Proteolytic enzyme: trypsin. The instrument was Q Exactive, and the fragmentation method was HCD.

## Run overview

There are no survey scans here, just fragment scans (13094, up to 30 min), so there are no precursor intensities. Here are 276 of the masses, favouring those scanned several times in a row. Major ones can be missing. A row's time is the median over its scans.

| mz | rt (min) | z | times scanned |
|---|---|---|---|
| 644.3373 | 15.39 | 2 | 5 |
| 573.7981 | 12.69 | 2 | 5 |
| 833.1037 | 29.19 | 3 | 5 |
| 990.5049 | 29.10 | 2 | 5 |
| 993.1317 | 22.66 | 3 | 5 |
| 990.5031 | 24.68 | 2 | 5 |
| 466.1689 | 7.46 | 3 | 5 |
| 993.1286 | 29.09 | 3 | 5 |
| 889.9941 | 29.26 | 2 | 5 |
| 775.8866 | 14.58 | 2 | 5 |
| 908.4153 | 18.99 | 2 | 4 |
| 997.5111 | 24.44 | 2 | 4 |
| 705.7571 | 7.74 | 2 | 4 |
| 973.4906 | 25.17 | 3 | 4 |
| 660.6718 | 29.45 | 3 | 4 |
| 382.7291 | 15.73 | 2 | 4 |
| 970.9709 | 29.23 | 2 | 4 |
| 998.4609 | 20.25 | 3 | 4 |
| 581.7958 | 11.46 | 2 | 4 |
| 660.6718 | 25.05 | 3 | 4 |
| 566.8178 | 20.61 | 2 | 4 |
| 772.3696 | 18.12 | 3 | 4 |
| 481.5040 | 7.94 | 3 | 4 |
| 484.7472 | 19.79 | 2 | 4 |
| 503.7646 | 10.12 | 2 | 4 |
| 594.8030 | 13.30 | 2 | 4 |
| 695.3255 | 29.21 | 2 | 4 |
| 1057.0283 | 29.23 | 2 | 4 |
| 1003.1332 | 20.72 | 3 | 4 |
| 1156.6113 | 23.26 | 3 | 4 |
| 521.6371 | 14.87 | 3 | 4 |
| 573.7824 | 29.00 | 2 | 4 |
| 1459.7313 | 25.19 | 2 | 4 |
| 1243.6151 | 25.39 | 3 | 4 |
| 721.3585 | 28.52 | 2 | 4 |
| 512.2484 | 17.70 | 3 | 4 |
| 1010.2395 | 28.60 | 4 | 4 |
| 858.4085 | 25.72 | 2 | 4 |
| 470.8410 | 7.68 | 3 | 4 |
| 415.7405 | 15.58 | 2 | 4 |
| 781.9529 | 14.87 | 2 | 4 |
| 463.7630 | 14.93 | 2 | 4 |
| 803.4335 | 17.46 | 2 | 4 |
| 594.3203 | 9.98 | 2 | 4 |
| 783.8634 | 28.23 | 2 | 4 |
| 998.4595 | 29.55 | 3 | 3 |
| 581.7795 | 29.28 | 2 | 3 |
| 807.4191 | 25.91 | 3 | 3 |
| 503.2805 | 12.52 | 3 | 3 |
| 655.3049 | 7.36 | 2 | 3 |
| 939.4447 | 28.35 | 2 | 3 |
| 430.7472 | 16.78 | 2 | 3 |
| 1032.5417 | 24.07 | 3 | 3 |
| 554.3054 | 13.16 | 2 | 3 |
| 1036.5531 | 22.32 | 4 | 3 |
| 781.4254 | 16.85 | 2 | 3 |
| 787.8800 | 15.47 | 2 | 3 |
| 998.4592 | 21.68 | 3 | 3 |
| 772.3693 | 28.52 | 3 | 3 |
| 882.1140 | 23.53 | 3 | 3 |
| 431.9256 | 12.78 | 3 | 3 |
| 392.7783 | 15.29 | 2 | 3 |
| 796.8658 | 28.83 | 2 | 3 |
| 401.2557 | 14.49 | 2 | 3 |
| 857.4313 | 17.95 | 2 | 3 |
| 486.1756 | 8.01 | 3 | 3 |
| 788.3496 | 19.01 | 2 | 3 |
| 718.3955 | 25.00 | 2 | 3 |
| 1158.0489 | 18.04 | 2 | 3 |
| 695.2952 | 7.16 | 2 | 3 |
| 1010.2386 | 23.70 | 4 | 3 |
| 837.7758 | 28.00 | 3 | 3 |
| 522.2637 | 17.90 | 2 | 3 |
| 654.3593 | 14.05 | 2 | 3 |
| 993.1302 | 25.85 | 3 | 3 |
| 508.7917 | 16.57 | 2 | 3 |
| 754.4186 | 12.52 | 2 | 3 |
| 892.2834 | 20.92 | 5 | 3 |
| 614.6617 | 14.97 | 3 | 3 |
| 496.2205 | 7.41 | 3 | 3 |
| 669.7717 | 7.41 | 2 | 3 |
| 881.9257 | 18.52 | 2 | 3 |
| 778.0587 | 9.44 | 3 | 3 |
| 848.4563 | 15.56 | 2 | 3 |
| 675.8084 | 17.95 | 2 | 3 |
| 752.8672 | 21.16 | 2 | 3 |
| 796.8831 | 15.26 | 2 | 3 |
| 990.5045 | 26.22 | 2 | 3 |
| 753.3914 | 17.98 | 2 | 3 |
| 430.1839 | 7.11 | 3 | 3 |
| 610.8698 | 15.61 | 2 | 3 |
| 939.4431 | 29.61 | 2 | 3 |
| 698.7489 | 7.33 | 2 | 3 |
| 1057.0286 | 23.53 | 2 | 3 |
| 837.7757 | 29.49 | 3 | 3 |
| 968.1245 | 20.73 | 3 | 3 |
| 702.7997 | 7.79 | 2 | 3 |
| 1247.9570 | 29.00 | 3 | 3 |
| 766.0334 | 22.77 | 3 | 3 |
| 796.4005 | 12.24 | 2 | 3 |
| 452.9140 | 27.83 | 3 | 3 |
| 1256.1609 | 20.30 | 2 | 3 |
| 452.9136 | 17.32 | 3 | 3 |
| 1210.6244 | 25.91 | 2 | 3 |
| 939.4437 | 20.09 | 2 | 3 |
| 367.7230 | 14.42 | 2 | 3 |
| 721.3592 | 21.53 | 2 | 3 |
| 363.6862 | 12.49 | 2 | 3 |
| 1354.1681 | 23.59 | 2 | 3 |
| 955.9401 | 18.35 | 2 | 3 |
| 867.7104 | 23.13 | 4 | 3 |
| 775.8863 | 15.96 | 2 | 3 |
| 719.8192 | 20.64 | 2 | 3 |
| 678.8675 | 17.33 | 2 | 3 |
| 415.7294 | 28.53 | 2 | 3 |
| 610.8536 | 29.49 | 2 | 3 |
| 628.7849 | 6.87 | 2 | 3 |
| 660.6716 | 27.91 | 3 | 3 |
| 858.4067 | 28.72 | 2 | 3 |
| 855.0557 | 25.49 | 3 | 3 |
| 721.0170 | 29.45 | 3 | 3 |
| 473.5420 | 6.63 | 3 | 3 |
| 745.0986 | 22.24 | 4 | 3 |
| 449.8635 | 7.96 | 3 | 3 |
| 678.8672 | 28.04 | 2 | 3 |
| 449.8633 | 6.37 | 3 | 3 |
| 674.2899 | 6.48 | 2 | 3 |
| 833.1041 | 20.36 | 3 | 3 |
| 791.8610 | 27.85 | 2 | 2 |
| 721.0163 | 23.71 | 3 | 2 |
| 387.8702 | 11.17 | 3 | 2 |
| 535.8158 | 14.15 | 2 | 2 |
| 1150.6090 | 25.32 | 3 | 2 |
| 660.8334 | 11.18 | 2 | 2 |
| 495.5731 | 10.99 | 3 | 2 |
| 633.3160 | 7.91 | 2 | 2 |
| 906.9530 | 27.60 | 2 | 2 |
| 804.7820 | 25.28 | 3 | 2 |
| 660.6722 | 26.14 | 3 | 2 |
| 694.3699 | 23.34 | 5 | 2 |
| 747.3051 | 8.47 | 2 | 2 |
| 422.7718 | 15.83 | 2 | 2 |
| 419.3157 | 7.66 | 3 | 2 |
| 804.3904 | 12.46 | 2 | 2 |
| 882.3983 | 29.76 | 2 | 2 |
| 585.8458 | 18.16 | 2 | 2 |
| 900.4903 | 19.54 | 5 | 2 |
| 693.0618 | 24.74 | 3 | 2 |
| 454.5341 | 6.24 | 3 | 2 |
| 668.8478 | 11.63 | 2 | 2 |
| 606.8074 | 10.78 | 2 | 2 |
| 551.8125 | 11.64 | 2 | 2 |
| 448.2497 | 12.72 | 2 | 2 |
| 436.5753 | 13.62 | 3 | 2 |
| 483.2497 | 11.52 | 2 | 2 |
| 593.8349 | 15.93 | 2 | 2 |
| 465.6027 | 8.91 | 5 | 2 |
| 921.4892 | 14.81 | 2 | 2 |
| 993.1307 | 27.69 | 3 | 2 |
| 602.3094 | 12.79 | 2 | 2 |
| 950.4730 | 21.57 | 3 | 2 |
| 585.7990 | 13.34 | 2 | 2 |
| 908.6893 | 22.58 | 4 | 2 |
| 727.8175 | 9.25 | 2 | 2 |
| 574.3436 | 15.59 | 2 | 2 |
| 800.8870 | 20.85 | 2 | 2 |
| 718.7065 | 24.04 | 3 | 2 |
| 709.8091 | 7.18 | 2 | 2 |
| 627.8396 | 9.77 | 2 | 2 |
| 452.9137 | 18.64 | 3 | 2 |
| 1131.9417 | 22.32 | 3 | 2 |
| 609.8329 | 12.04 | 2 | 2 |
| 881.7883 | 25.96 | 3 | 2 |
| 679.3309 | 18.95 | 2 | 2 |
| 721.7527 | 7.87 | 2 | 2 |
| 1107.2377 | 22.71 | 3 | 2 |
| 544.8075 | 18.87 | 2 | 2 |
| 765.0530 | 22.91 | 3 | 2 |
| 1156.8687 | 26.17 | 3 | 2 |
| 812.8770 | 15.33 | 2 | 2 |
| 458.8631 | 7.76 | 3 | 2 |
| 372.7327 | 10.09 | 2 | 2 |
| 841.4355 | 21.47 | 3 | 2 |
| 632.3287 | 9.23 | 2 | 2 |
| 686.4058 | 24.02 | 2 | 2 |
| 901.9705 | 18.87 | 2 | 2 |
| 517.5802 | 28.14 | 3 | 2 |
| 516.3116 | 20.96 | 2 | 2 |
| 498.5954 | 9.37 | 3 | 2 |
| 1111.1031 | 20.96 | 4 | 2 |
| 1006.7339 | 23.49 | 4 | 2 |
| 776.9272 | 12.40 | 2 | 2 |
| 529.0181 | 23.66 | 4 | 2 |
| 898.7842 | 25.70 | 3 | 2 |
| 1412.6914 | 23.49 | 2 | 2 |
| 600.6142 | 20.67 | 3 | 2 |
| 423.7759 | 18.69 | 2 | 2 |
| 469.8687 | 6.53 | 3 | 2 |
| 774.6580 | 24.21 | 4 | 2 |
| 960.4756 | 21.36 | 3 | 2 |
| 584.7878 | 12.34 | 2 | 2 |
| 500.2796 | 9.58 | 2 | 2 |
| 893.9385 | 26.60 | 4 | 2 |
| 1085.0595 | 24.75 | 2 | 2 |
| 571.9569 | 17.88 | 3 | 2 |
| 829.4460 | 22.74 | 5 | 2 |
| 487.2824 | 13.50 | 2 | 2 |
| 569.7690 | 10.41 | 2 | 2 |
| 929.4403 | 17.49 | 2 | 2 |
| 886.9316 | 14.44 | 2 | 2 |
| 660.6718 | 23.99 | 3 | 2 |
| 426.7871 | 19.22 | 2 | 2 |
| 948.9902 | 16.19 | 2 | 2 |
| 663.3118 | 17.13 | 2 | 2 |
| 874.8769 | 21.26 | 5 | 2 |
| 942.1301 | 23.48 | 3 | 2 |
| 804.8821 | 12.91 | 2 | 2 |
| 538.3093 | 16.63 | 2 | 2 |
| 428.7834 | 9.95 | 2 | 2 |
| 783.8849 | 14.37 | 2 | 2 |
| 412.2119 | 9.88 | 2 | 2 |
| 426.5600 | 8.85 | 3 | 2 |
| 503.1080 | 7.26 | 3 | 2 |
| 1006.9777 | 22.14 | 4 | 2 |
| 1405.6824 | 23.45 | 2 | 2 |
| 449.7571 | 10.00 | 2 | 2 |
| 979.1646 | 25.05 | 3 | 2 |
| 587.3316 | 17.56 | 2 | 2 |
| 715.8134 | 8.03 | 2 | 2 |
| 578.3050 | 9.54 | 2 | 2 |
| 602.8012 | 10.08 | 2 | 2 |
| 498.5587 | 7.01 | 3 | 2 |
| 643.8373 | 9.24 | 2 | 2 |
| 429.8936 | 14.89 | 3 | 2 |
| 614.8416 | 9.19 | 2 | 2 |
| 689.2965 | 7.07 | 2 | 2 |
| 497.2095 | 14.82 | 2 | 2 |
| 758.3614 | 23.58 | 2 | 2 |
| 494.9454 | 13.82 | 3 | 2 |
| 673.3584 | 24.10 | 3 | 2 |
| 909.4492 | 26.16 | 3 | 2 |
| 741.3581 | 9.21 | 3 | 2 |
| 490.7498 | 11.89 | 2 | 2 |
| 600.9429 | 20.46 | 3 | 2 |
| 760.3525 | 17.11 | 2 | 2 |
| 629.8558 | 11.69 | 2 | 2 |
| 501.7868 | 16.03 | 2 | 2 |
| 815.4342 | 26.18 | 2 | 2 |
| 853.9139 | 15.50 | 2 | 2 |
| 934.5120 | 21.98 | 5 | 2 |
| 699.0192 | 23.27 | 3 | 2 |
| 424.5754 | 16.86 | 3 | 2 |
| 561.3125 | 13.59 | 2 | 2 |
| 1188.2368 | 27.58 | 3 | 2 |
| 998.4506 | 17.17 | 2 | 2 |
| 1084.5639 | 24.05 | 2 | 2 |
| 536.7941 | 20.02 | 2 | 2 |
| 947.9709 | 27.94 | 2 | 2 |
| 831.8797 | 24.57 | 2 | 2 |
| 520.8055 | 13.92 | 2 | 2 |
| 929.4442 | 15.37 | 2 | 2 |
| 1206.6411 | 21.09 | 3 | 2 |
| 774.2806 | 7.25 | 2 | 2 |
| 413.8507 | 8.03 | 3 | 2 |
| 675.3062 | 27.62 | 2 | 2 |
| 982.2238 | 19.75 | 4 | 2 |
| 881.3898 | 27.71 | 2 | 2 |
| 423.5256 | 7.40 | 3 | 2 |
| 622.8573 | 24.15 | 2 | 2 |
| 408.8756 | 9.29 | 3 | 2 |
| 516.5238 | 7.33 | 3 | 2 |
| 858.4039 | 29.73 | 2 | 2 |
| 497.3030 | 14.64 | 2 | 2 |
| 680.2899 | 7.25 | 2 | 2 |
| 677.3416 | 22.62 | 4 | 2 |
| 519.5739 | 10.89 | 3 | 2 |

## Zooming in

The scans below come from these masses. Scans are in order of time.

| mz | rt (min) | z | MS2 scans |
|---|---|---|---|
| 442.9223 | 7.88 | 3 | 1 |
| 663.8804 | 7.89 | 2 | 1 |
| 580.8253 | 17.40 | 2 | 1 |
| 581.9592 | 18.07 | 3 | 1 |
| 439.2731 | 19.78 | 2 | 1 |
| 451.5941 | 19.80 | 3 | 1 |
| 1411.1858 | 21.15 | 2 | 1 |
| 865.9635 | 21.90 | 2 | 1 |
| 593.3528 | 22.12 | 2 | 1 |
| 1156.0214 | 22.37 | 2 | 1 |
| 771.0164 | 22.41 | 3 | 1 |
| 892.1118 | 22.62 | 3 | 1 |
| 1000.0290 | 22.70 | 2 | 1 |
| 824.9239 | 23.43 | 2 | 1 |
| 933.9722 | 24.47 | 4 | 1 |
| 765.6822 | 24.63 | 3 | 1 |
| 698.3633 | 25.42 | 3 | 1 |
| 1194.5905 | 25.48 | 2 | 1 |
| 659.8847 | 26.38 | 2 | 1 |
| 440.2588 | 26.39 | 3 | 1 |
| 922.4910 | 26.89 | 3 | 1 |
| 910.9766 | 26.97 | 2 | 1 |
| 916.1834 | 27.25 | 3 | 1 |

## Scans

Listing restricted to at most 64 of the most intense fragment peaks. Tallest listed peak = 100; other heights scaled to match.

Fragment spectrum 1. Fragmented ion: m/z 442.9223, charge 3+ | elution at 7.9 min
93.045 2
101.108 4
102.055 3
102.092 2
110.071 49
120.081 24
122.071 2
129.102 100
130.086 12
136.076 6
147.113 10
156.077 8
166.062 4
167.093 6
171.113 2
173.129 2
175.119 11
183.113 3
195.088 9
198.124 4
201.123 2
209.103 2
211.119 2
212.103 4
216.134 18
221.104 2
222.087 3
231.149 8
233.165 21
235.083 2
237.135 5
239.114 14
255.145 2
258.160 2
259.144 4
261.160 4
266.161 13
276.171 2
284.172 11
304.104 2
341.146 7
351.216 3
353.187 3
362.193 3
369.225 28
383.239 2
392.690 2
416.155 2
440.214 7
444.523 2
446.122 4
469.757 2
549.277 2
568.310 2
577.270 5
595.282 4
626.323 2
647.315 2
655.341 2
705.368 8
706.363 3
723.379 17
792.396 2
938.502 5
Fragment annotation: 147.113 [y1], 284.172 [y2], 383.239 [y3], 626.323 [y5], 723.379 [y6], 362.193 [y6^2+], 938.502 [y8], 469.757 [y8^2+], 276.171 [b2], 351.216 [b6^2+], 129.102 [y1-18], 130.086 [y1-17], 266.161 [y2-18], 705.368 [y6-18], 353.187 [y6-18^2+], 258.160 [b2-18], 259.144 [b2-17], 101.108 [a1], 341.146 [PNE internal], 440.214 [PNEV internal], 577.270 [PNEVH internal], 102.055 [immonium E], 110.071 [immonium H], 120.081 [immonium F]
Candidate peptides: {"KFISKPNEVHK": "99%"}

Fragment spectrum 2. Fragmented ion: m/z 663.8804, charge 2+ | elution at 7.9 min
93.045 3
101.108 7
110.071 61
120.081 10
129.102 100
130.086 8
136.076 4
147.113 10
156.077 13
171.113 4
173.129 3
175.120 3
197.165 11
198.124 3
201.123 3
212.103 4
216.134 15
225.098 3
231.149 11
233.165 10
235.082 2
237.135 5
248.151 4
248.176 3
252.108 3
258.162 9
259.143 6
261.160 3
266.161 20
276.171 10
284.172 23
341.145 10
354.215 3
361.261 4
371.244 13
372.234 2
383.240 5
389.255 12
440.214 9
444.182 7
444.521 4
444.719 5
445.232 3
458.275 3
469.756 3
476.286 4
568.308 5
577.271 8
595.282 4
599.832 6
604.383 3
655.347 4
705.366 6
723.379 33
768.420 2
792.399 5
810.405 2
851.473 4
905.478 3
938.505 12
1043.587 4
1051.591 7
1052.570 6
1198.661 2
Same neutral mass as scan 1, in a different charge state and at about the same time. Recurring here: scan 1's b2, y1, y2, y3, y6, y8 and y8^2+.
Fragment annotation: 147.113 [y1], 284.172 [y2], 383.240 [y3], 723.379 [y6], 851.473 [y7], 938.505 [y8], 469.756 [y8^2+], 1051.591 [y9], 1198.661 [y10], 599.832 [y10^2+], 276.171 [b2], 389.255 [b3], 476.286 [b4], 604.383 [b5], 1043.587 [b9], 129.102 [y1-18], 130.086 [y1-17], 266.161 [y2-18], 705.366 [y6-18], 258.162 [b2-18], 259.143 [b2-17], 371.244 [b3-18], 458.275 [b4-18], 101.108 [a1], 248.176 [a2], 361.261 [a3], 173.129 [IS-28 internal], 198.124 [SK-18 internal], 201.123 [IS internal], 212.103 [PN internal], 216.134 [SK internal], 233.165 [FI-28 internal], 237.135 [VH internal], 261.160 [FI internal], 341.145 [PNE internal], 440.214 [PNEV internal], 577.271 [PNEVH internal], 110.071 [immonium H], 120.081 [immonium F]
Candidate peptides: {"KFISKPNEVHK": "99%"}

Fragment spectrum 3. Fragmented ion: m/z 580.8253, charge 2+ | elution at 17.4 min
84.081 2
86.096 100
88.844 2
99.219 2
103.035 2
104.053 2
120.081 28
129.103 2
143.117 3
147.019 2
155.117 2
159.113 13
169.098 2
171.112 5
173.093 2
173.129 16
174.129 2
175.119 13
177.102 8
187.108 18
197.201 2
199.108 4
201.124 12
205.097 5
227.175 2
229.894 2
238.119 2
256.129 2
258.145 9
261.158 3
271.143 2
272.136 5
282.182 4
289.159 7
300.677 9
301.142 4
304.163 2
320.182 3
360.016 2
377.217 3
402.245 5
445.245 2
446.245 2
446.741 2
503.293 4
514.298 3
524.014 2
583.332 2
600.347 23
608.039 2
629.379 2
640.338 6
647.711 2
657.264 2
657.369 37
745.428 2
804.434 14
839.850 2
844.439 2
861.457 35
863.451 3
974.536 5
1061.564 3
Fragment annotation: 175.119 [y1], 289.159 [y2], 402.245 [y3], 503.293 [y4], 600.347 [y5], 300.677 [y5^2+], 657.369 [y6], 804.434 [y7], 861.457 [y8], 974.536 [y9], 1061.564 [y10], 187.108 [b2], 272.136 [y2-17], 320.182 [y6-18^2+], 844.439 [y8-17], 169.098 [b2-18], 282.182 [b3-18], 640.338 [b7-18], 159.113 [a2], 143.117 [IG-28 internal], 171.112 [IG internal], 173.129 [SI-28 internal], 177.102 [GF-28 internal], 199.108 [PT internal], 201.124 [SI internal], 205.097 [GF internal], 238.119 [GPT-18 internal], 256.129 [GPT internal], 258.145 [SIG internal], 86.096 [immonium L/I], 120.081 [immonium F]
Candidate peptides: {"VSIGFGPTINR": "99%"}

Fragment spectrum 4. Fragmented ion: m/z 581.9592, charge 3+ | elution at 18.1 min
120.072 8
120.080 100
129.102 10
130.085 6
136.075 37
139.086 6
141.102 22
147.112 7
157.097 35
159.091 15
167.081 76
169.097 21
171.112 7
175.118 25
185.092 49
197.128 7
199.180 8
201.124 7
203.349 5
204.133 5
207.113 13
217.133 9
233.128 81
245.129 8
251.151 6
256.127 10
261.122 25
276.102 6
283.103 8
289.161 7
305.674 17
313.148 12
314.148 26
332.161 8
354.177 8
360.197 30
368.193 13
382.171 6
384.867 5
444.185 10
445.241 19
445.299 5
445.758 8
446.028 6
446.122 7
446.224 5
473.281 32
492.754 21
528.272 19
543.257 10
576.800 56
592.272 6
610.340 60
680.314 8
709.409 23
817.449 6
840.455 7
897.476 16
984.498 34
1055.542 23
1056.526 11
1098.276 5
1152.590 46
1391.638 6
Fragment annotation: 175.118 [y1], 289.161 [y2], 360.197 [y3], 473.281 [y4], 610.340 [y5], 305.674 [y5^2+], 709.409 [y6], 840.455 [y7], 897.476 [y8], 984.498 [y9], 492.754 [y9^2+], 1055.542 [y10], 528.272 [y10^2+], 1152.590 [y11], 576.800 [y11^2+], 185.092 [b2], 332.161 [b3], 592.272 [b5], 167.081 [b2-18], 314.148 [b3-18], 157.097 [a2], 141.102 [PA-28 internal], 169.097 [PA internal], 217.133 [FP-28 internal], 233.128 [PY-28 internal], 245.129 [FP internal], 251.151 [HL internal], 256.127 [PAS internal], 261.122 [PY internal], 276.102 [SGM internal], 313.148 [PASG internal], 543.257 [PASGMV internal], 120.080 [immonium F], 136.075 [immonium Y]
Candidate peptides: {"PSFPYPASGMVHLANR": "99%"}

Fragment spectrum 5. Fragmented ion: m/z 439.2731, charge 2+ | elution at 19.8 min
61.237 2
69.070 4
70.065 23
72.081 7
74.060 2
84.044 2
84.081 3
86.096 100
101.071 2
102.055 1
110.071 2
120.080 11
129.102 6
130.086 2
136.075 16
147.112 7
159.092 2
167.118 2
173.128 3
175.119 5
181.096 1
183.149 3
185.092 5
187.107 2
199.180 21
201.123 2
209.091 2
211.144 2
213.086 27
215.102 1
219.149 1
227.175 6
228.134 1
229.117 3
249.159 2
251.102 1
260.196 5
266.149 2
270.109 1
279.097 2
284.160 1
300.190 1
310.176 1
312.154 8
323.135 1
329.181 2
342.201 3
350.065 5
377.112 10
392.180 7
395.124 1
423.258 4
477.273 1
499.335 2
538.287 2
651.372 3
Fragment annotation: 147.112 [y1], 260.196 [y2], 423.258 [y3], 538.287 [y4], 651.372 [y5], 227.175 [b2], 129.102 [y1-18], 130.086 [y1-17], 199.180 [a2], 201.123 [LD-28 internal], 229.117 [LD internal], 251.102 [DY-28 internal], 279.097 [DY internal], 342.201 [LLD internal], 392.180 [LDY internal], 84.081 [immonium K-17], 86.096 [immonium L/I], 136.075 [immonium Y]
Candidate peptides: {"ILLDYLK": "98%"}

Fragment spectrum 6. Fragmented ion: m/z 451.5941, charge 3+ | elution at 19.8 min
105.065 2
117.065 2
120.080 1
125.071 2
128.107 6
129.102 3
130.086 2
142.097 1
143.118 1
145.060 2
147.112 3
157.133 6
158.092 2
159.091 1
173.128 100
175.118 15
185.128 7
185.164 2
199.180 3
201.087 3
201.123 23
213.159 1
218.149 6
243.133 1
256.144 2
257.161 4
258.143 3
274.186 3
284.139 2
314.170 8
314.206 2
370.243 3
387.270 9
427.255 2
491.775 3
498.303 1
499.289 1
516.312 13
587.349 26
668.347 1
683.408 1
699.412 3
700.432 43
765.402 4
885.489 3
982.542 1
Fragment annotation: 147.112 [y1], 218.149 [y2], 699.412 [y6], 885.489 [y7], 982.542 [y8], 491.775 [y8^2+], 145.060 [b2], 258.143 [b3], 129.102 [y1-18], 130.086 [y1-17], 201.123 [y2-17], 117.065 [a2], 159.091 [immonium W]
Candidate peptides: {"SGLLPWLRPDAK": "99%"}
Likely also present: SILAELVR (2+), giving 175.118 [y1], 274.186 [y2], 314.206 [b3], 387.270 [y3], 516.312 [y4], 587.349 [y5], 700.432 [y6]

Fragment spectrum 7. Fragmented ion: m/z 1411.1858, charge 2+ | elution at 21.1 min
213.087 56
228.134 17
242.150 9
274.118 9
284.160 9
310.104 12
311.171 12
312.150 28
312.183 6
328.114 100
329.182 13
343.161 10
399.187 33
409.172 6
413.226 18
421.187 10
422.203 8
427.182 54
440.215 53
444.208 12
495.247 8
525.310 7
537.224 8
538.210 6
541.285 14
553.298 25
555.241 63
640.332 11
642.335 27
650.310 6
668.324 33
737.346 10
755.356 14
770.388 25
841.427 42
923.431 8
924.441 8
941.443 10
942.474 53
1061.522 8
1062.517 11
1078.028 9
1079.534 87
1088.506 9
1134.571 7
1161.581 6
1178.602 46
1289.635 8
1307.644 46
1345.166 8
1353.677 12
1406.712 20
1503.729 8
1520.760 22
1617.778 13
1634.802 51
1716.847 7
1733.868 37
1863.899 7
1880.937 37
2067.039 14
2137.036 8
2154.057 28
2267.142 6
Fragment annotation: 413.226 [y3], 541.285 [y4], 642.335 [y5], 770.388 [y6], 841.427 [y7], 942.474 [y8], 1079.534 [y9], 1178.602 [y10], 1307.644 [y11], 1406.712 [y12], 1520.760 [y13], 1634.802 [y14], 1733.868 [y15], 1880.937 [y16], 2154.057 [y18], 2267.142 [y19], 1353.677 [y23^2+], 213.087 [b2], 328.114 [b3], 427.182 [b4], 555.241 [b5], 668.324 [b6], 755.356 [b7], 941.443 [b8], 1088.506 [b9], 1061.522 [y9-18], 1062.517 [y9-17], 1161.581 [y10-17], 1289.635 [y11-18], 1503.729 [y13-17], 1617.778 [y14-17], 1716.847 [y15-17], 1863.899 [y16-17], 2137.036 [y18-17], 1345.166 [y23-17^2+], 310.104 [b3-18], 409.172 [b4-18], 538.210 [b5-17], 650.310 [b6-18], 737.346 [b7-18], 923.431 [b8-18], 399.187 [a4], 640.332 [a6], 228.134 [VQ internal], 242.150 [QI internal], 274.118 [SW internal], 311.171 [QIS-18 internal], 329.182 [QIS internal], 343.161 [DVQ internal], 421.187 [SWF internal], 440.215 [PDVQ internal], 553.298 [PDVQI internal], 924.441 [b8-18 13C]
Candidate peptides: {"DPDVQISWFVNNVEVHTAQTQTHR": "99%"}

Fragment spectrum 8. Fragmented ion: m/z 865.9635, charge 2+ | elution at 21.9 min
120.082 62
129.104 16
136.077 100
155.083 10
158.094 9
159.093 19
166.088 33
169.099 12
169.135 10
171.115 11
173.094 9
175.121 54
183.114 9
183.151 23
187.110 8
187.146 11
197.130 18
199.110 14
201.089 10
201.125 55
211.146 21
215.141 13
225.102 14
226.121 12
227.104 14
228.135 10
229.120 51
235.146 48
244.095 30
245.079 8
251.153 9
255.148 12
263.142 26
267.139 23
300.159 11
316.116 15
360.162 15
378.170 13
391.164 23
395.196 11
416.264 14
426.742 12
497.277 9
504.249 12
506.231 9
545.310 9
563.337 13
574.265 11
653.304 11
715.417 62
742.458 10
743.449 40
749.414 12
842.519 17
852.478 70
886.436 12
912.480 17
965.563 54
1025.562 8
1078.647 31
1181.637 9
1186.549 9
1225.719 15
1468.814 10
Fragment annotation: 175.121 [y1], 416.264 [y3], 545.310 [y4], 715.417 [y6], 852.478 [y7], 426.742 [y7^2+], 965.563 [y8], 1078.647 [y9], 1225.719 [y10], 1468.814 [y12], 263.142 [b2], 378.170 [b3], 506.231 [b4], 653.304 [b5], 158.094 [y1-17], 360.162 [b3-18], 235.146 [a2], 171.115 [GL internal], 244.095 [DQ internal], 251.153 [LH internal], 300.159 [GLE internal], 391.164 [DQF internal], 504.249 [DQFI internal], 120.082 [immonium F], 136.077 [immonium Y]
Candidate peptides: {"YVDQFILHGLEQLR": "99%"}

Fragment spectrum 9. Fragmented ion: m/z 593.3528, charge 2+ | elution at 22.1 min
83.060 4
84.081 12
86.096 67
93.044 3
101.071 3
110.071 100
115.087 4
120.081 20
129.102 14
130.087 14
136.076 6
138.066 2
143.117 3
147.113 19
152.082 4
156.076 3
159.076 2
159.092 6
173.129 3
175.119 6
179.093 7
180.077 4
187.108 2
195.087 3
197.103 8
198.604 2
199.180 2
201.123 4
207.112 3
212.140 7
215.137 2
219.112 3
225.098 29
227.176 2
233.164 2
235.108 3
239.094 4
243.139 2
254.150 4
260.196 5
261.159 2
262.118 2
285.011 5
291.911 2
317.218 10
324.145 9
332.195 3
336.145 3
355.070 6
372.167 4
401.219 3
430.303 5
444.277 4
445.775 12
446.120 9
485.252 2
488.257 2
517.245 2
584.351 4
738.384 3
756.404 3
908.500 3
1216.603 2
Fragment annotation: 147.113 [y1], 260.196 [y2], 317.218 [y3], 430.303 [y4], 225.098 [b2], 372.167 [b3], 485.252 [b4], 756.404 [b7], 129.102 [y1-18], 130.087 [y1-17], 908.500 [b9-18], 197.103 [a2], 584.351 [precursor-18^2+], 159.076 [AS internal], 173.129 [SL-28 internal], 199.180 [LL-28 internal], 201.123 [SL internal], 207.112 [SF-28 internal], 227.176 [LL internal], 233.164 [FI-28 internal], 235.108 [SF internal], 261.159 [FI internal], 332.195 [FIA internal], 84.081 [immonium K-17], 86.096 [immonium L/I], 110.071 [immonium H], 120.081 [immonium F]
Candidate peptides: {"HSFIASLLGIK": "99%"}

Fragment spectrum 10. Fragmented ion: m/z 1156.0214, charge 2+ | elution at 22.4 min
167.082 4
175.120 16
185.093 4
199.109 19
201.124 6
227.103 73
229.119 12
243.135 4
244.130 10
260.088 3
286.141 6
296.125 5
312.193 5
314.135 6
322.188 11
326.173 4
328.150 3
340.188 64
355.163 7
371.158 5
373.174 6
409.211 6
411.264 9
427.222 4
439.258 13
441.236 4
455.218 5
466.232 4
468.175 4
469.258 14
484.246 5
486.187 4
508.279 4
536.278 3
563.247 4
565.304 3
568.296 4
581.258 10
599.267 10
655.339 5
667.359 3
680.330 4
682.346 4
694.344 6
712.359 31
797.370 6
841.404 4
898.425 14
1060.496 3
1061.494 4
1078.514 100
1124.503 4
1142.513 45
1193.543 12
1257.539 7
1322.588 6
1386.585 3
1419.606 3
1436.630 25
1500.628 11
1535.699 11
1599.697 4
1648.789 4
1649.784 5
Fragment annotation: 175.120 [y1], 322.188 [y2], 469.258 [y3], 655.339 [y4], 841.404 [y6], 898.425 [y7], 1142.513 [y9], 1257.539 [y10], 1386.585 [y11], 1500.628 [y12], 229.119 [b2], 286.141 [b3], 373.174 [b4], 599.267 [b6], 712.359 [b7], 1599.697 [b15], 1078.514 [y9-64], 1124.503 [y9-18], 1193.543 [y10-64], 1322.588 [y11-64], 1436.630 [y12-64], 1535.699 [y13-64], 1648.789 [y14-64], 355.163 [b4-18], 581.258 [b6-18], 694.344 [b7-18], 201.124 [a2], 260.088 [DGS internal], 296.125 [SPE-18 internal], 314.135 [SPE internal], 340.188 [PEL internal], 371.158 [GSPE internal], 427.222 [SPEL internal], 439.258 [PELV internal], 682.346 [PELVNE internal], 1649.784 [y14-64 13C]
Candidate peptides: {"LDGSPELVNEDPM[Oxidation]GEGWFFR": "99%"}

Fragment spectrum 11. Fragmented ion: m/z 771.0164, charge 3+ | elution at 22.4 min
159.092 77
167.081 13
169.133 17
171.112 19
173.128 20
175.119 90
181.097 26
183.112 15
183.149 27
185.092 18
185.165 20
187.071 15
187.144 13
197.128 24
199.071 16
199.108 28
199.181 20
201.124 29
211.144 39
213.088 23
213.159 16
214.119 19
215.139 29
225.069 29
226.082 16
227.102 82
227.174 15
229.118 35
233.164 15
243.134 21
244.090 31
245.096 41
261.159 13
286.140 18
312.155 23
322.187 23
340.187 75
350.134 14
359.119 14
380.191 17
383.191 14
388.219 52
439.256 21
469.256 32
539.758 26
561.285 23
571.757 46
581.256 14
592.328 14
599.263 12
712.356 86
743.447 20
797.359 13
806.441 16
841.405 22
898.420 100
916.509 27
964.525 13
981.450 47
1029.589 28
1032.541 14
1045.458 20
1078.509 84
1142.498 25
Same neutral mass as scan 10, in a different charge state and at about the same time. The peaks in common include scan 10's b6, b7, y1, y2, y3, y6, y7 and y9.
Fragment annotation: 175.119 [y1], 322.187 [y2], 469.256 [y3], 841.405 [y6], 898.420 [y7], 1045.458 [y8], 1142.498 [y9], 571.757 [y9^2+], 229.118 [b2], 286.140 [b3], 599.263 [b6], 712.356 [b7], 1078.509 [y9-64], 539.758 [y9-64^2+], 581.256 [b6-18], 201.124 [a2], 340.187 [PEL internal], 359.119 [NED internal], 439.256 [PELV internal], 159.092 [immonium W]
Candidate peptides: {"LDGSPELVNEDPM[Oxidation]GEGWFFR": "99%"}

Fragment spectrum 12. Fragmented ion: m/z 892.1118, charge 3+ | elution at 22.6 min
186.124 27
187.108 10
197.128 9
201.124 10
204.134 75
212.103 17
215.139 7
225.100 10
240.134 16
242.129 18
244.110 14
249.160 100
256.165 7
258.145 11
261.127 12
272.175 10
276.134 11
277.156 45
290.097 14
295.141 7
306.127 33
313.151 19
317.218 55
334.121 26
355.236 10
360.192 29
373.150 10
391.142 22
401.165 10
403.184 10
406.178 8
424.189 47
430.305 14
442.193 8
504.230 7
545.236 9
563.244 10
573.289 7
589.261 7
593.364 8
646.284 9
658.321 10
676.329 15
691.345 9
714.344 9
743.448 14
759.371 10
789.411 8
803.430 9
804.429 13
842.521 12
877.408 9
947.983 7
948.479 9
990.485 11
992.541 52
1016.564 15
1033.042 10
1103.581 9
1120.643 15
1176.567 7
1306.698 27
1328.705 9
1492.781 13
Fragment annotation: 204.134 [y2], 317.218 [y3], 430.305 [y4], 593.364 [y5], 992.541 [y9], 1120.643 [y10], 1306.698 [y12], 1492.781 [y13], 803.430 [y14^2+], 947.983 [y17^2+], 1033.042 [y19^2+], 277.156 [b2], 424.189 [b3], 186.124 [y2-18], 187.108 [y2-17], 360.192 [b3-64], 406.178 [b3-18], 249.160 [a2], 201.124 [LS internal], 212.103 [PN internal], 240.134 [EK-18 internal], 244.110 [WG internal], 258.145 [EK internal], 261.127 [LM[Oxidation] internal], 290.097 [SSD internal], 295.141 [PNT-18 internal], 306.127 [M[Oxidation]W-28 internal], 313.151 [PNT internal], 334.121 [M[Oxidation]W internal], 373.150 [WGE internal], 391.142 [M[Oxidation]WG internal], 403.184 [LSSD internal], 504.230 [LM[Oxidation]WG internal], 563.244 [PNTSY internal], 676.329 [PNTSYI internal], 948.479 [y17^2+ 13C]
Candidate peptides: {"YLM[Oxidation]WGLSSDLWGEKPNTSYIIGK": "99%"}

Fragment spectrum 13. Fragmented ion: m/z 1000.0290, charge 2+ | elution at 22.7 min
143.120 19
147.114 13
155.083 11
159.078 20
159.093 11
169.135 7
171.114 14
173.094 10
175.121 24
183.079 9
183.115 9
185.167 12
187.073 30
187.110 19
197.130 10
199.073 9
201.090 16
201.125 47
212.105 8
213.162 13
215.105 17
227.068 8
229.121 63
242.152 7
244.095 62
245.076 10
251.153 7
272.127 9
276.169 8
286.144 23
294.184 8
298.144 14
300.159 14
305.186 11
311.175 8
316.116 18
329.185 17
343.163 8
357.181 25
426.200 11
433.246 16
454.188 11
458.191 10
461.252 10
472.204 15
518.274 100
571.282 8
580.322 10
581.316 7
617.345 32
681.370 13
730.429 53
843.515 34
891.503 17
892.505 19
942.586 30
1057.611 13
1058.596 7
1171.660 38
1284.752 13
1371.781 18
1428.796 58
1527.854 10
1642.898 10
Fragment annotation: 175.121 [y1], 276.169 [y2], 461.252 [y4], 518.274 [y5], 617.345 [y6], 730.429 [y7], 843.515 [y8], 942.586 [y9], 1057.611 [y10], 1171.660 [y11], 1284.752 [y12], 1371.781 [y13], 1428.796 [y14], 1527.854 [y15], 1642.898 [y16], 187.073 [b2], 244.095 [b3], 357.181 [b4], 472.204 [b5], 571.282 [b6], 159.078 [a2], 329.185 [a4], 143.120 [GI-28 internal], 171.114 [GI internal], 183.115 [SI-18 internal], 185.167 [VI-28 internal], 187.110 [DV-28 internal], 201.125 [SI internal], 213.162 [VI internal], 215.105 [DV internal], 229.121 [ID internal], 242.152 [AGI internal], 272.127 [DVG internal], 286.144 [GID internal], 343.163 [IND internal]
Candidate peptides: {"DAGIDVGSINDVILVGGQTR": "99%"}

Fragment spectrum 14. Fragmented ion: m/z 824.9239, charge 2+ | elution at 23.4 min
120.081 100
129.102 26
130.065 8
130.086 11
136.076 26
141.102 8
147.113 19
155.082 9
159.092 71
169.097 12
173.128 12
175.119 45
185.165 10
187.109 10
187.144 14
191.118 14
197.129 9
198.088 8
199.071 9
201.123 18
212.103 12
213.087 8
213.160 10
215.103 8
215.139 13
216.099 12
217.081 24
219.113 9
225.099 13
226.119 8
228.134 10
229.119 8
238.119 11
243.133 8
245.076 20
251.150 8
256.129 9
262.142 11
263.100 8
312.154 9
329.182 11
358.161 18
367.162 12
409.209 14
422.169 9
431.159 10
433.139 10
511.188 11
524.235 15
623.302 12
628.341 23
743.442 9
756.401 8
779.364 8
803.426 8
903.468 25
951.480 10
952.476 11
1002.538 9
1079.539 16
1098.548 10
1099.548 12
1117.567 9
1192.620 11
Fragment annotation: 175.119 [y1], 803.426 [y7], 1079.539 [y9], 1192.620 [y10], 245.076 [b2], 358.161 [b3], 217.081 [a2], 120.081 [immonium F]
Candidate peptides: {"EDIVIFEGELESLR": "90%"}

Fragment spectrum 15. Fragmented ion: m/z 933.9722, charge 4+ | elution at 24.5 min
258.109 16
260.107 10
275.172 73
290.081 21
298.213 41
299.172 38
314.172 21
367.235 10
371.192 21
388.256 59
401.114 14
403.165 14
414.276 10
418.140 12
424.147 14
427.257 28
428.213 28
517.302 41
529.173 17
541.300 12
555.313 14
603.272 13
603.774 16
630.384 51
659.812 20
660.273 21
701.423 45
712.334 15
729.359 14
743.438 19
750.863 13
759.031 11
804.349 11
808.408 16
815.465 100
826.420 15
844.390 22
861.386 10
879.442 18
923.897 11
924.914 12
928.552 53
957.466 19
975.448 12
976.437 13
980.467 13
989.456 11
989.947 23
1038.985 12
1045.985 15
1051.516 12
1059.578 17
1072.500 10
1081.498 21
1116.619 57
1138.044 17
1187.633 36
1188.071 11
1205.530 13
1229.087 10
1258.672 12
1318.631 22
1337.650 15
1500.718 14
Fragment annotation: 275.172 [y3], 388.256 [y4], 517.302 [y5], 630.384 [y6], 701.423 [y7], 815.465 [y8], 928.552 [y9], 1059.578 [y10], 1116.619 [y11], 1187.633 [y12], 1258.672 [y13], 298.213 [b3], 427.257 [b4], 555.313 [b5], 729.359 [b6], 844.390 [b7], 957.466 [b8], 1045.985 [b18^2+], 1081.498 [b19^2+], 1138.044 [b20^2+], 759.031 [b20^3+], 1337.650 [b25^2+], 712.334 [b6-17], 1072.500 [b19-18^2+], 1229.087 [b22-18^2+], 258.109 [EQ internal], 260.107 [AGM internal], 290.081 [C[Propionamide]D internal], 299.172 [INA internal], 314.172 [ALE internal], 371.192 [IEQ internal], 403.165 [C[Propionamide]DI internal], 418.140 [QC[Propionamide]D internal], 428.213 [NALE internal]
Candidate peptides: {"ALIEQC[Propionamide]DIPVFHDDQHGTAIVTAAGMINALEIAGK": "90%"}

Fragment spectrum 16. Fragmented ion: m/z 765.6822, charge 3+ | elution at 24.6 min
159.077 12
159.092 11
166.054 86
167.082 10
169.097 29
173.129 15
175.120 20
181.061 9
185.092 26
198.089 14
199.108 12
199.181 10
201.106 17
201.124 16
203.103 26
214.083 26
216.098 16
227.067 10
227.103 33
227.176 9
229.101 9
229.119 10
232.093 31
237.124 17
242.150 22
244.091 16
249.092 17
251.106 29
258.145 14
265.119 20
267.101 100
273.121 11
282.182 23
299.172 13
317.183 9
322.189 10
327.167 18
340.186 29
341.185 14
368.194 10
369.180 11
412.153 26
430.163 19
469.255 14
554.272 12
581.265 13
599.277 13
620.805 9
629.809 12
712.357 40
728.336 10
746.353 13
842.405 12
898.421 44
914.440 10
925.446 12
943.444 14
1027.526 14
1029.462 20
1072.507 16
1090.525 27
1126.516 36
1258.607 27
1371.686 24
Against scan 11, this peptide measures about 16.00 Da lighter. Shared peaks include scan 11's b2, b6, b7, y1, y2, y3 and y7. Moved by the same mass: scan 11's y8 to 1029.462, y9 to 1126.516.
Fragment annotation: 175.120 [y1], 322.189 [y2], 469.255 [y3], 898.421 [y7], 1029.462 [y8], 1126.516 [y9], 229.119 [b2], 599.277 [b6], 712.357 [b7], 581.265 [b6-18], 201.124 [a2], 258.145 [a3], 244.091 [GEG internal], 340.186 [PEL internal], 159.092 [immonium W]
Candidate peptides: {"LDGSPELVNEDPMGEGWFFR": "99%"}

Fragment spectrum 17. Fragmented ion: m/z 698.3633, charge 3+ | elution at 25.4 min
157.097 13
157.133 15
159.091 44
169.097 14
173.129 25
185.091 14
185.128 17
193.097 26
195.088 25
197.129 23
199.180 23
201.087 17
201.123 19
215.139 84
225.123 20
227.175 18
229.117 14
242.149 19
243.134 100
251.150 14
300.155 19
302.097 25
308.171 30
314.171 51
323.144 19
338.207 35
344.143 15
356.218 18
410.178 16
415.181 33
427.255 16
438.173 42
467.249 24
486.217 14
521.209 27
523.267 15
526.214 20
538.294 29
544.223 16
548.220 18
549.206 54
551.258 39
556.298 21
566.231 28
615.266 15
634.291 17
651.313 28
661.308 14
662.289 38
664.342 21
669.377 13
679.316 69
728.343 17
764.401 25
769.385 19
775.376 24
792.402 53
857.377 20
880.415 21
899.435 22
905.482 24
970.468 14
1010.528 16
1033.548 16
Fragment annotation: 769.385 [y7], 1010.528 [y9], 243.134 [b2], 356.218 [b3], 556.298 [b5], 669.377 [b6], 899.435 [b8], 970.468 [b9], 201.123 [y2-18], 880.415 [y8-17], 225.123 [b2-18], 338.207 [b3-18], 467.249 [b4-18], 215.139 [a2], 300.155 [ALD internal], 302.097 [DDA internal], 308.171 [GHI internal], 314.171 [LEA internal], 323.144 [QGH internal], 344.143 [LDD internal], 415.181 [ALDD internal], 427.255 [LLEA internal], 438.173 [DQGH internal]
Candidate peptides: {"ELLEALDDAIIQDQGHILS": "90%"}

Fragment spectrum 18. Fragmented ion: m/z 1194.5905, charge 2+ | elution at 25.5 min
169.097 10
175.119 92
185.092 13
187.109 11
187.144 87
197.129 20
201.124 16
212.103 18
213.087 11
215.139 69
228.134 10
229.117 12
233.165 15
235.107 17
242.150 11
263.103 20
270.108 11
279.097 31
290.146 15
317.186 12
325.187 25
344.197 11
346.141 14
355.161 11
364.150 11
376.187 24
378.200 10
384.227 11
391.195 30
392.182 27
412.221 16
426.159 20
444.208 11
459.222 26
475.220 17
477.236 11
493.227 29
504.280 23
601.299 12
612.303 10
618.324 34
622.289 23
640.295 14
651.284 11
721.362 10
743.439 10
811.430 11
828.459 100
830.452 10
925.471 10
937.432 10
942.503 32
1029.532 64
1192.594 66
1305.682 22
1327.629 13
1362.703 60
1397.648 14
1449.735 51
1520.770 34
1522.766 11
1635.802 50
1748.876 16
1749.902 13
Fragment annotation: 175.119 [y1], 290.146 [y2], 391.195 [y3], 504.280 [y4], 618.324 [y5], 828.459 [y7], 942.503 [y8], 1029.532 [y9], 1192.594 [y10], 1305.682 [y11], 1362.703 [y12], 1449.735 [y13], 1520.770 [y14], 1635.802 [y15], 1748.876 [y16], 215.139 [b2], 378.200 [b3], 493.227 [b4], 640.295 [b5], 601.299 [y5-17], 811.430 [y7-17], 925.471 [y8-17], 197.129 [b2-18], 475.220 [b4-18], 622.289 [b5-18], 187.144 [a2], 612.303 [a5], 201.124 [ID-28 internal], 212.103 [NP internal], 228.134 [IN internal], 229.117 [ID internal], 235.107 [DF-28 internal], 263.103 [DF internal], 279.097 [YD internal], 325.187 [NPI internal], 376.187 [DFI internal], 392.182 [LYD internal], 412.221 [SNPI internal], 444.208 [NLTD internal]
Candidate peptides: {"TLYDFIDASGLYSNPINLTDR": "99%"}

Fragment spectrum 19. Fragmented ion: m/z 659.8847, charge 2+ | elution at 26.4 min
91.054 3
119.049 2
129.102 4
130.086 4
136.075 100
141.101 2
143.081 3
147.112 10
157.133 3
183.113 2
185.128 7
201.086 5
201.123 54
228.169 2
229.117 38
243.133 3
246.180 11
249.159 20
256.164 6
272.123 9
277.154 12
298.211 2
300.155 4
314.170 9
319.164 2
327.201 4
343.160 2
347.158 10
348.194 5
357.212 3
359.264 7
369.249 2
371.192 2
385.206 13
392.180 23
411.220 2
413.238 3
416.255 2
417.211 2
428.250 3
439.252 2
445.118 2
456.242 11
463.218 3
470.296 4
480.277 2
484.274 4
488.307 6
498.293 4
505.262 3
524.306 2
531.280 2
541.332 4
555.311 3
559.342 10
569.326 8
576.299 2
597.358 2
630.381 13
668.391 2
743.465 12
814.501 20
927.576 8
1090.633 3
Fragment annotation: 147.112 [y1], 246.180 [y2], 359.264 [y3], 488.307 [y4], 559.342 [y5], 630.381 [y6], 743.465 [y7], 814.501 [y8], 927.576 [y9], 229.117 [b2], 392.180 [b3], 505.262 [b4], 576.299 [b5], 129.102 [y1-18], 130.086 [y1-17], 228.169 [y2-18], 470.296 [y4-18], 541.332 [y5-18], 201.123 [a2], 143.081 [AA internal], 157.133 [LA-28 internal], 185.128 [LA internal], 201.086 [AE internal], 243.133 [EI internal], 249.159 [LY-28 internal], 256.164 [ALA internal], 272.123 [AAE internal], 277.154 [LY internal], 298.211 [LAL internal], 314.170 [AEI internal], 327.201 [ALAA internal], 369.249 [LALA internal], 385.206 [LAAE internal], 413.238 [AEIV internal], 136.075 [immonium Y]
Candidate peptides: {"DLYLALAAEIVK": "99%"}

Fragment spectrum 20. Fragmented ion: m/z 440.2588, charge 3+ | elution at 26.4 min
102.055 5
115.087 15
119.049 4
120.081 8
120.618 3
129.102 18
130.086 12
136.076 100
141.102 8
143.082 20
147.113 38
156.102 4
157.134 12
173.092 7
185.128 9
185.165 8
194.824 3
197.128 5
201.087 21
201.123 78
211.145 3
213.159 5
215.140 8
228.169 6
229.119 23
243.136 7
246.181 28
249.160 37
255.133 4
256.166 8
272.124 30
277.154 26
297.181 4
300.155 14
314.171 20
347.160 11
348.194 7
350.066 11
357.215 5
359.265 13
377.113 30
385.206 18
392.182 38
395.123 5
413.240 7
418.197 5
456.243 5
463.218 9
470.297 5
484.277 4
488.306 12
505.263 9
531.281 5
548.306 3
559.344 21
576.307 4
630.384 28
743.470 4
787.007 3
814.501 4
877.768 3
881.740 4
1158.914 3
The same neutral mass as scan 19, in a different charge state and at about the same time. Recurring here: that scan's y1, y2, y3, y4, y5, y6, y7 and y8.
Fragment annotation: 147.113 [y1], 246.181 [y2], 359.265 [y3], 488.306 [y4], 559.344 [y5], 630.384 [y6], 743.470 [y7], 814.501 [y8], 229.119 [b2], 392.182 [b3], 505.263 [b4], 576.307 [b5], 129.102 [y1-18], 130.086 [y1-17], 228.169 [y2-18], 470.297 [y4-18], 201.123 [a2], 548.306 [a5], 115.087 [AA-28 internal], 143.082 [AA internal], 157.134 [LA-28 internal], 173.092 [AE-28 internal], 185.128 [LA internal], 185.165 [IV-28 internal], 201.087 [AE internal], 213.159 [IV internal], 215.140 [EI-28 internal], 243.136 [EI internal], 249.160 [LY-28 internal], 256.166 [ALA internal], 272.124 [AAE internal], 277.154 [LY internal], 314.171 [AEI internal], 348.194 [YLA internal], 385.206 [LAAE internal], 413.240 [AEIV internal], 102.055 [immonium E], 136.076 [immonium Y]
Candidate peptides: {"DLYLALAAEIVK": "99%"}

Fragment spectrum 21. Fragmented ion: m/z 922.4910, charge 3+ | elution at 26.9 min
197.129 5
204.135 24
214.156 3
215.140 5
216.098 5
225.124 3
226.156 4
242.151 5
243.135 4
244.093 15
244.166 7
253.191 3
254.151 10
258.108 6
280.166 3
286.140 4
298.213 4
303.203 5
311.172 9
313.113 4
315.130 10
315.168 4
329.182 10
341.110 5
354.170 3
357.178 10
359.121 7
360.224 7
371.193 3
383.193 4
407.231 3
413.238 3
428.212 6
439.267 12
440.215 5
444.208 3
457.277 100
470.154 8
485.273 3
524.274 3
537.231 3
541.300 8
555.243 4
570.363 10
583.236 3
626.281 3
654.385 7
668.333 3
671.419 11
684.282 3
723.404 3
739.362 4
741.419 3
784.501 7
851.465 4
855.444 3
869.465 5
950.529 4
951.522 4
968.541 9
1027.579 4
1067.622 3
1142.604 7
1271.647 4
Fragment annotation: 204.135 [y2], 303.203 [y3], 360.224 [y4], 457.277 [y5], 570.363 [y6], 671.419 [y7], 784.501 [y8], 1027.579 [y11], 1142.604 [y12], 1271.647 [y13], 298.213 [b3], 413.238 [b4], 541.300 [b5], 654.385 [b6], 741.419 [b7], 869.465 [b8], 968.541 [b9], 1067.622 [b10], 524.274 [b5-17], 723.404 [b7-18], 851.465 [b8-18], 950.529 [b9-18], 951.522 [b9-17], 197.129 [IT-18 internal], 214.156 [QL-28 internal], 215.140 [IT internal], 216.098 [SQ internal], 225.124 [LE-18 internal], 242.151 [QL internal], 243.135 [LE internal], 244.093 [DQ internal], 254.151 [PGV internal], 286.140 [VAD internal], 311.172 [PGVG internal], 315.130 [ADQ internal], 315.168 [SQV internal], 329.182 [QLS internal], 357.178 [LDQ internal], 359.121 [EN[Deamidated]GG internal], 371.193 [QLE internal], 428.212 [ADQL internal], 444.208 [DQLS internal]
Candidate peptides: {"ALLDQLSQVVADQLEN[Deamidated]GGEITLPGVGK": "99%"}

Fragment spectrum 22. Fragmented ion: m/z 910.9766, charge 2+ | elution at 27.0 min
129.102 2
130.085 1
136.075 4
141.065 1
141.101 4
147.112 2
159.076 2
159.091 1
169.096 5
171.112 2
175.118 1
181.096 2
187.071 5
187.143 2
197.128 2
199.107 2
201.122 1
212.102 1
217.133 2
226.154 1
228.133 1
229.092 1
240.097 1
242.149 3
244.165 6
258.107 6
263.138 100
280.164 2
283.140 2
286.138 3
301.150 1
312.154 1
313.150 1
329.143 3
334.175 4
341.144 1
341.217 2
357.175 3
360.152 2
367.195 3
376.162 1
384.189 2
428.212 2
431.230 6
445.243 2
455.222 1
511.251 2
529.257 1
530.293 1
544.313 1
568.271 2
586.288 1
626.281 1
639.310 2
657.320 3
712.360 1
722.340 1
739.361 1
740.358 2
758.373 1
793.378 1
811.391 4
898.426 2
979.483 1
Fragment annotation: 263.138 [y2], 334.175 [y3], 431.230 [y4], 530.293 [y5], 187.071 [b2], 286.138 [b3], 357.175 [b4], 428.212 [b5], 529.257 [b6], 586.288 [b7], 657.320 [b8], 758.373 [b9], 511.251 [b6-18], 568.271 [b7-18], 639.310 [b8-18], 740.358 [b9-18], 811.391 [b10-18], 898.426 [b11-18], 159.076 [a2], 141.101 [PA-28 internal], 169.096 [PA internal], 171.112 [AV internal], 197.128 [VP internal], 242.149 [AVA internal], 301.150 [AATG internal], 136.075 [immonium Y]
Candidate peptides: {"DAVAATGATASVIYVPAPF": "99%"}

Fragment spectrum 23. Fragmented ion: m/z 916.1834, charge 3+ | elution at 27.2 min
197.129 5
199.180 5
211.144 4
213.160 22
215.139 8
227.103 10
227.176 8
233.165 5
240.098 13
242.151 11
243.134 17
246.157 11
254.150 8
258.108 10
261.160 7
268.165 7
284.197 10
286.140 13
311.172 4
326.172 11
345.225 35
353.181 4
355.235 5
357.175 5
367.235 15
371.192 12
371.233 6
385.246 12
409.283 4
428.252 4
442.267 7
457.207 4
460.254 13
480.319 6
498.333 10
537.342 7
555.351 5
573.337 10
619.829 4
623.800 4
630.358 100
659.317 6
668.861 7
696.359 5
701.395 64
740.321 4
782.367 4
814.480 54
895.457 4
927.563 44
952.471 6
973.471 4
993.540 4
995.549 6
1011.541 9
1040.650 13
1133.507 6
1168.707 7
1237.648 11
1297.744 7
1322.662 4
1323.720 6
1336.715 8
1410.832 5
Fragment annotation: 246.157 [y2], 345.225 [y3], 460.254 [y4], 573.337 [y5], 630.358 [y6], 701.395 [y7], 814.480 [y8], 927.563 [y9], 1040.650 [y10], 1168.707 [y11], 1297.744 [y12], 1410.832 [y13], 213.160 [b2], 284.197 [b3], 385.246 [b4], 498.333 [b5], 555.351 [b6], 1011.541 [b11], 1237.648 [b13], 1336.715 [b14], 367.235 [b4-18], 480.319 [b5-18], 537.342 [b6-18], 993.540 [b11-18], 197.129 [TL-18 internal], 199.180 [LI-28 internal], 215.139 [TL internal], 227.103 [PE internal], 227.176 [LI internal], 240.098 [EQ-18 internal], 242.151 [QL internal], 243.134 [LE internal], 258.108 [EQ internal], 268.165 [LGP internal], 286.140 [GLD internal], 326.172 [PEV internal], 353.181 [LEQ-18 internal], 355.235 [QLI internal], 357.175 [AGLD internal], 371.192 [LEQ internal], 457.207 [PASNS internal], 696.359 [PEVLEQ internal]
Candidate peptides: {"IVATLGPASNSPEVLEQLILAGLDVAR": "99%"}

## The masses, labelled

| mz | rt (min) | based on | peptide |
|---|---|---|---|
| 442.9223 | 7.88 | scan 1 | KFISKPNEVHK |
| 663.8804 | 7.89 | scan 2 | KFISKPNEVHK |
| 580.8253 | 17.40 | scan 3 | VSIGFGPTINR |
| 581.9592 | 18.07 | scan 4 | PSFPYPASGMVHLANR |
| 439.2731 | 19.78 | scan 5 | ILLDYLK |
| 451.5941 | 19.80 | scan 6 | SGLLPWLRPDAK |
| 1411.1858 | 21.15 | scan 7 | DPDVQISWFVNNVEVHTAQTQTHR |
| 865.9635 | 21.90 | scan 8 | YVDQFILHGLEQLR |
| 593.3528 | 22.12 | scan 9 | HSFIASLLGIK |
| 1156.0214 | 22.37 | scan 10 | LDGSPELVNEDPM[Oxidation]GEGWFFR |
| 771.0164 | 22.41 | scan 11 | LDGSPELVNEDPM[Oxidation]GEGWFFR |
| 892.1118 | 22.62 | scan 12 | YLM[Oxidation]WGLSSDLWGEKPNTSYIIGK |
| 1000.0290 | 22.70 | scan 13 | DAGIDVGSINDVILVGGQTR |
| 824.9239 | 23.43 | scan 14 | EDIVIFEGELESLR |
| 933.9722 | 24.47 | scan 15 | ALIEQC[Propionamide]DIPVFHDDQHGTAIVTAAGMINALEIAGK |
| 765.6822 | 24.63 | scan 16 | LDGSPELVNEDPMGEGWFFR |
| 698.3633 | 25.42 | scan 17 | ELLEALDDAIIQDQGHILS |
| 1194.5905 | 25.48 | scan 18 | TLYDFIDASGLYSNPINLTDR |
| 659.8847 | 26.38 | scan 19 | DLYLALAAEIVK |
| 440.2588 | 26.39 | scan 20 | DLYLALAAEIVK |
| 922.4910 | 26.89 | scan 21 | ALLDQLSQVVADQLEN[Deamidated]GGEITLPGVGK |
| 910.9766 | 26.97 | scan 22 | DAVAATGATASVIYVPAPF |
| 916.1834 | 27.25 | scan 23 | IVATLGPASNSPEVLEQLILAGLDVAR |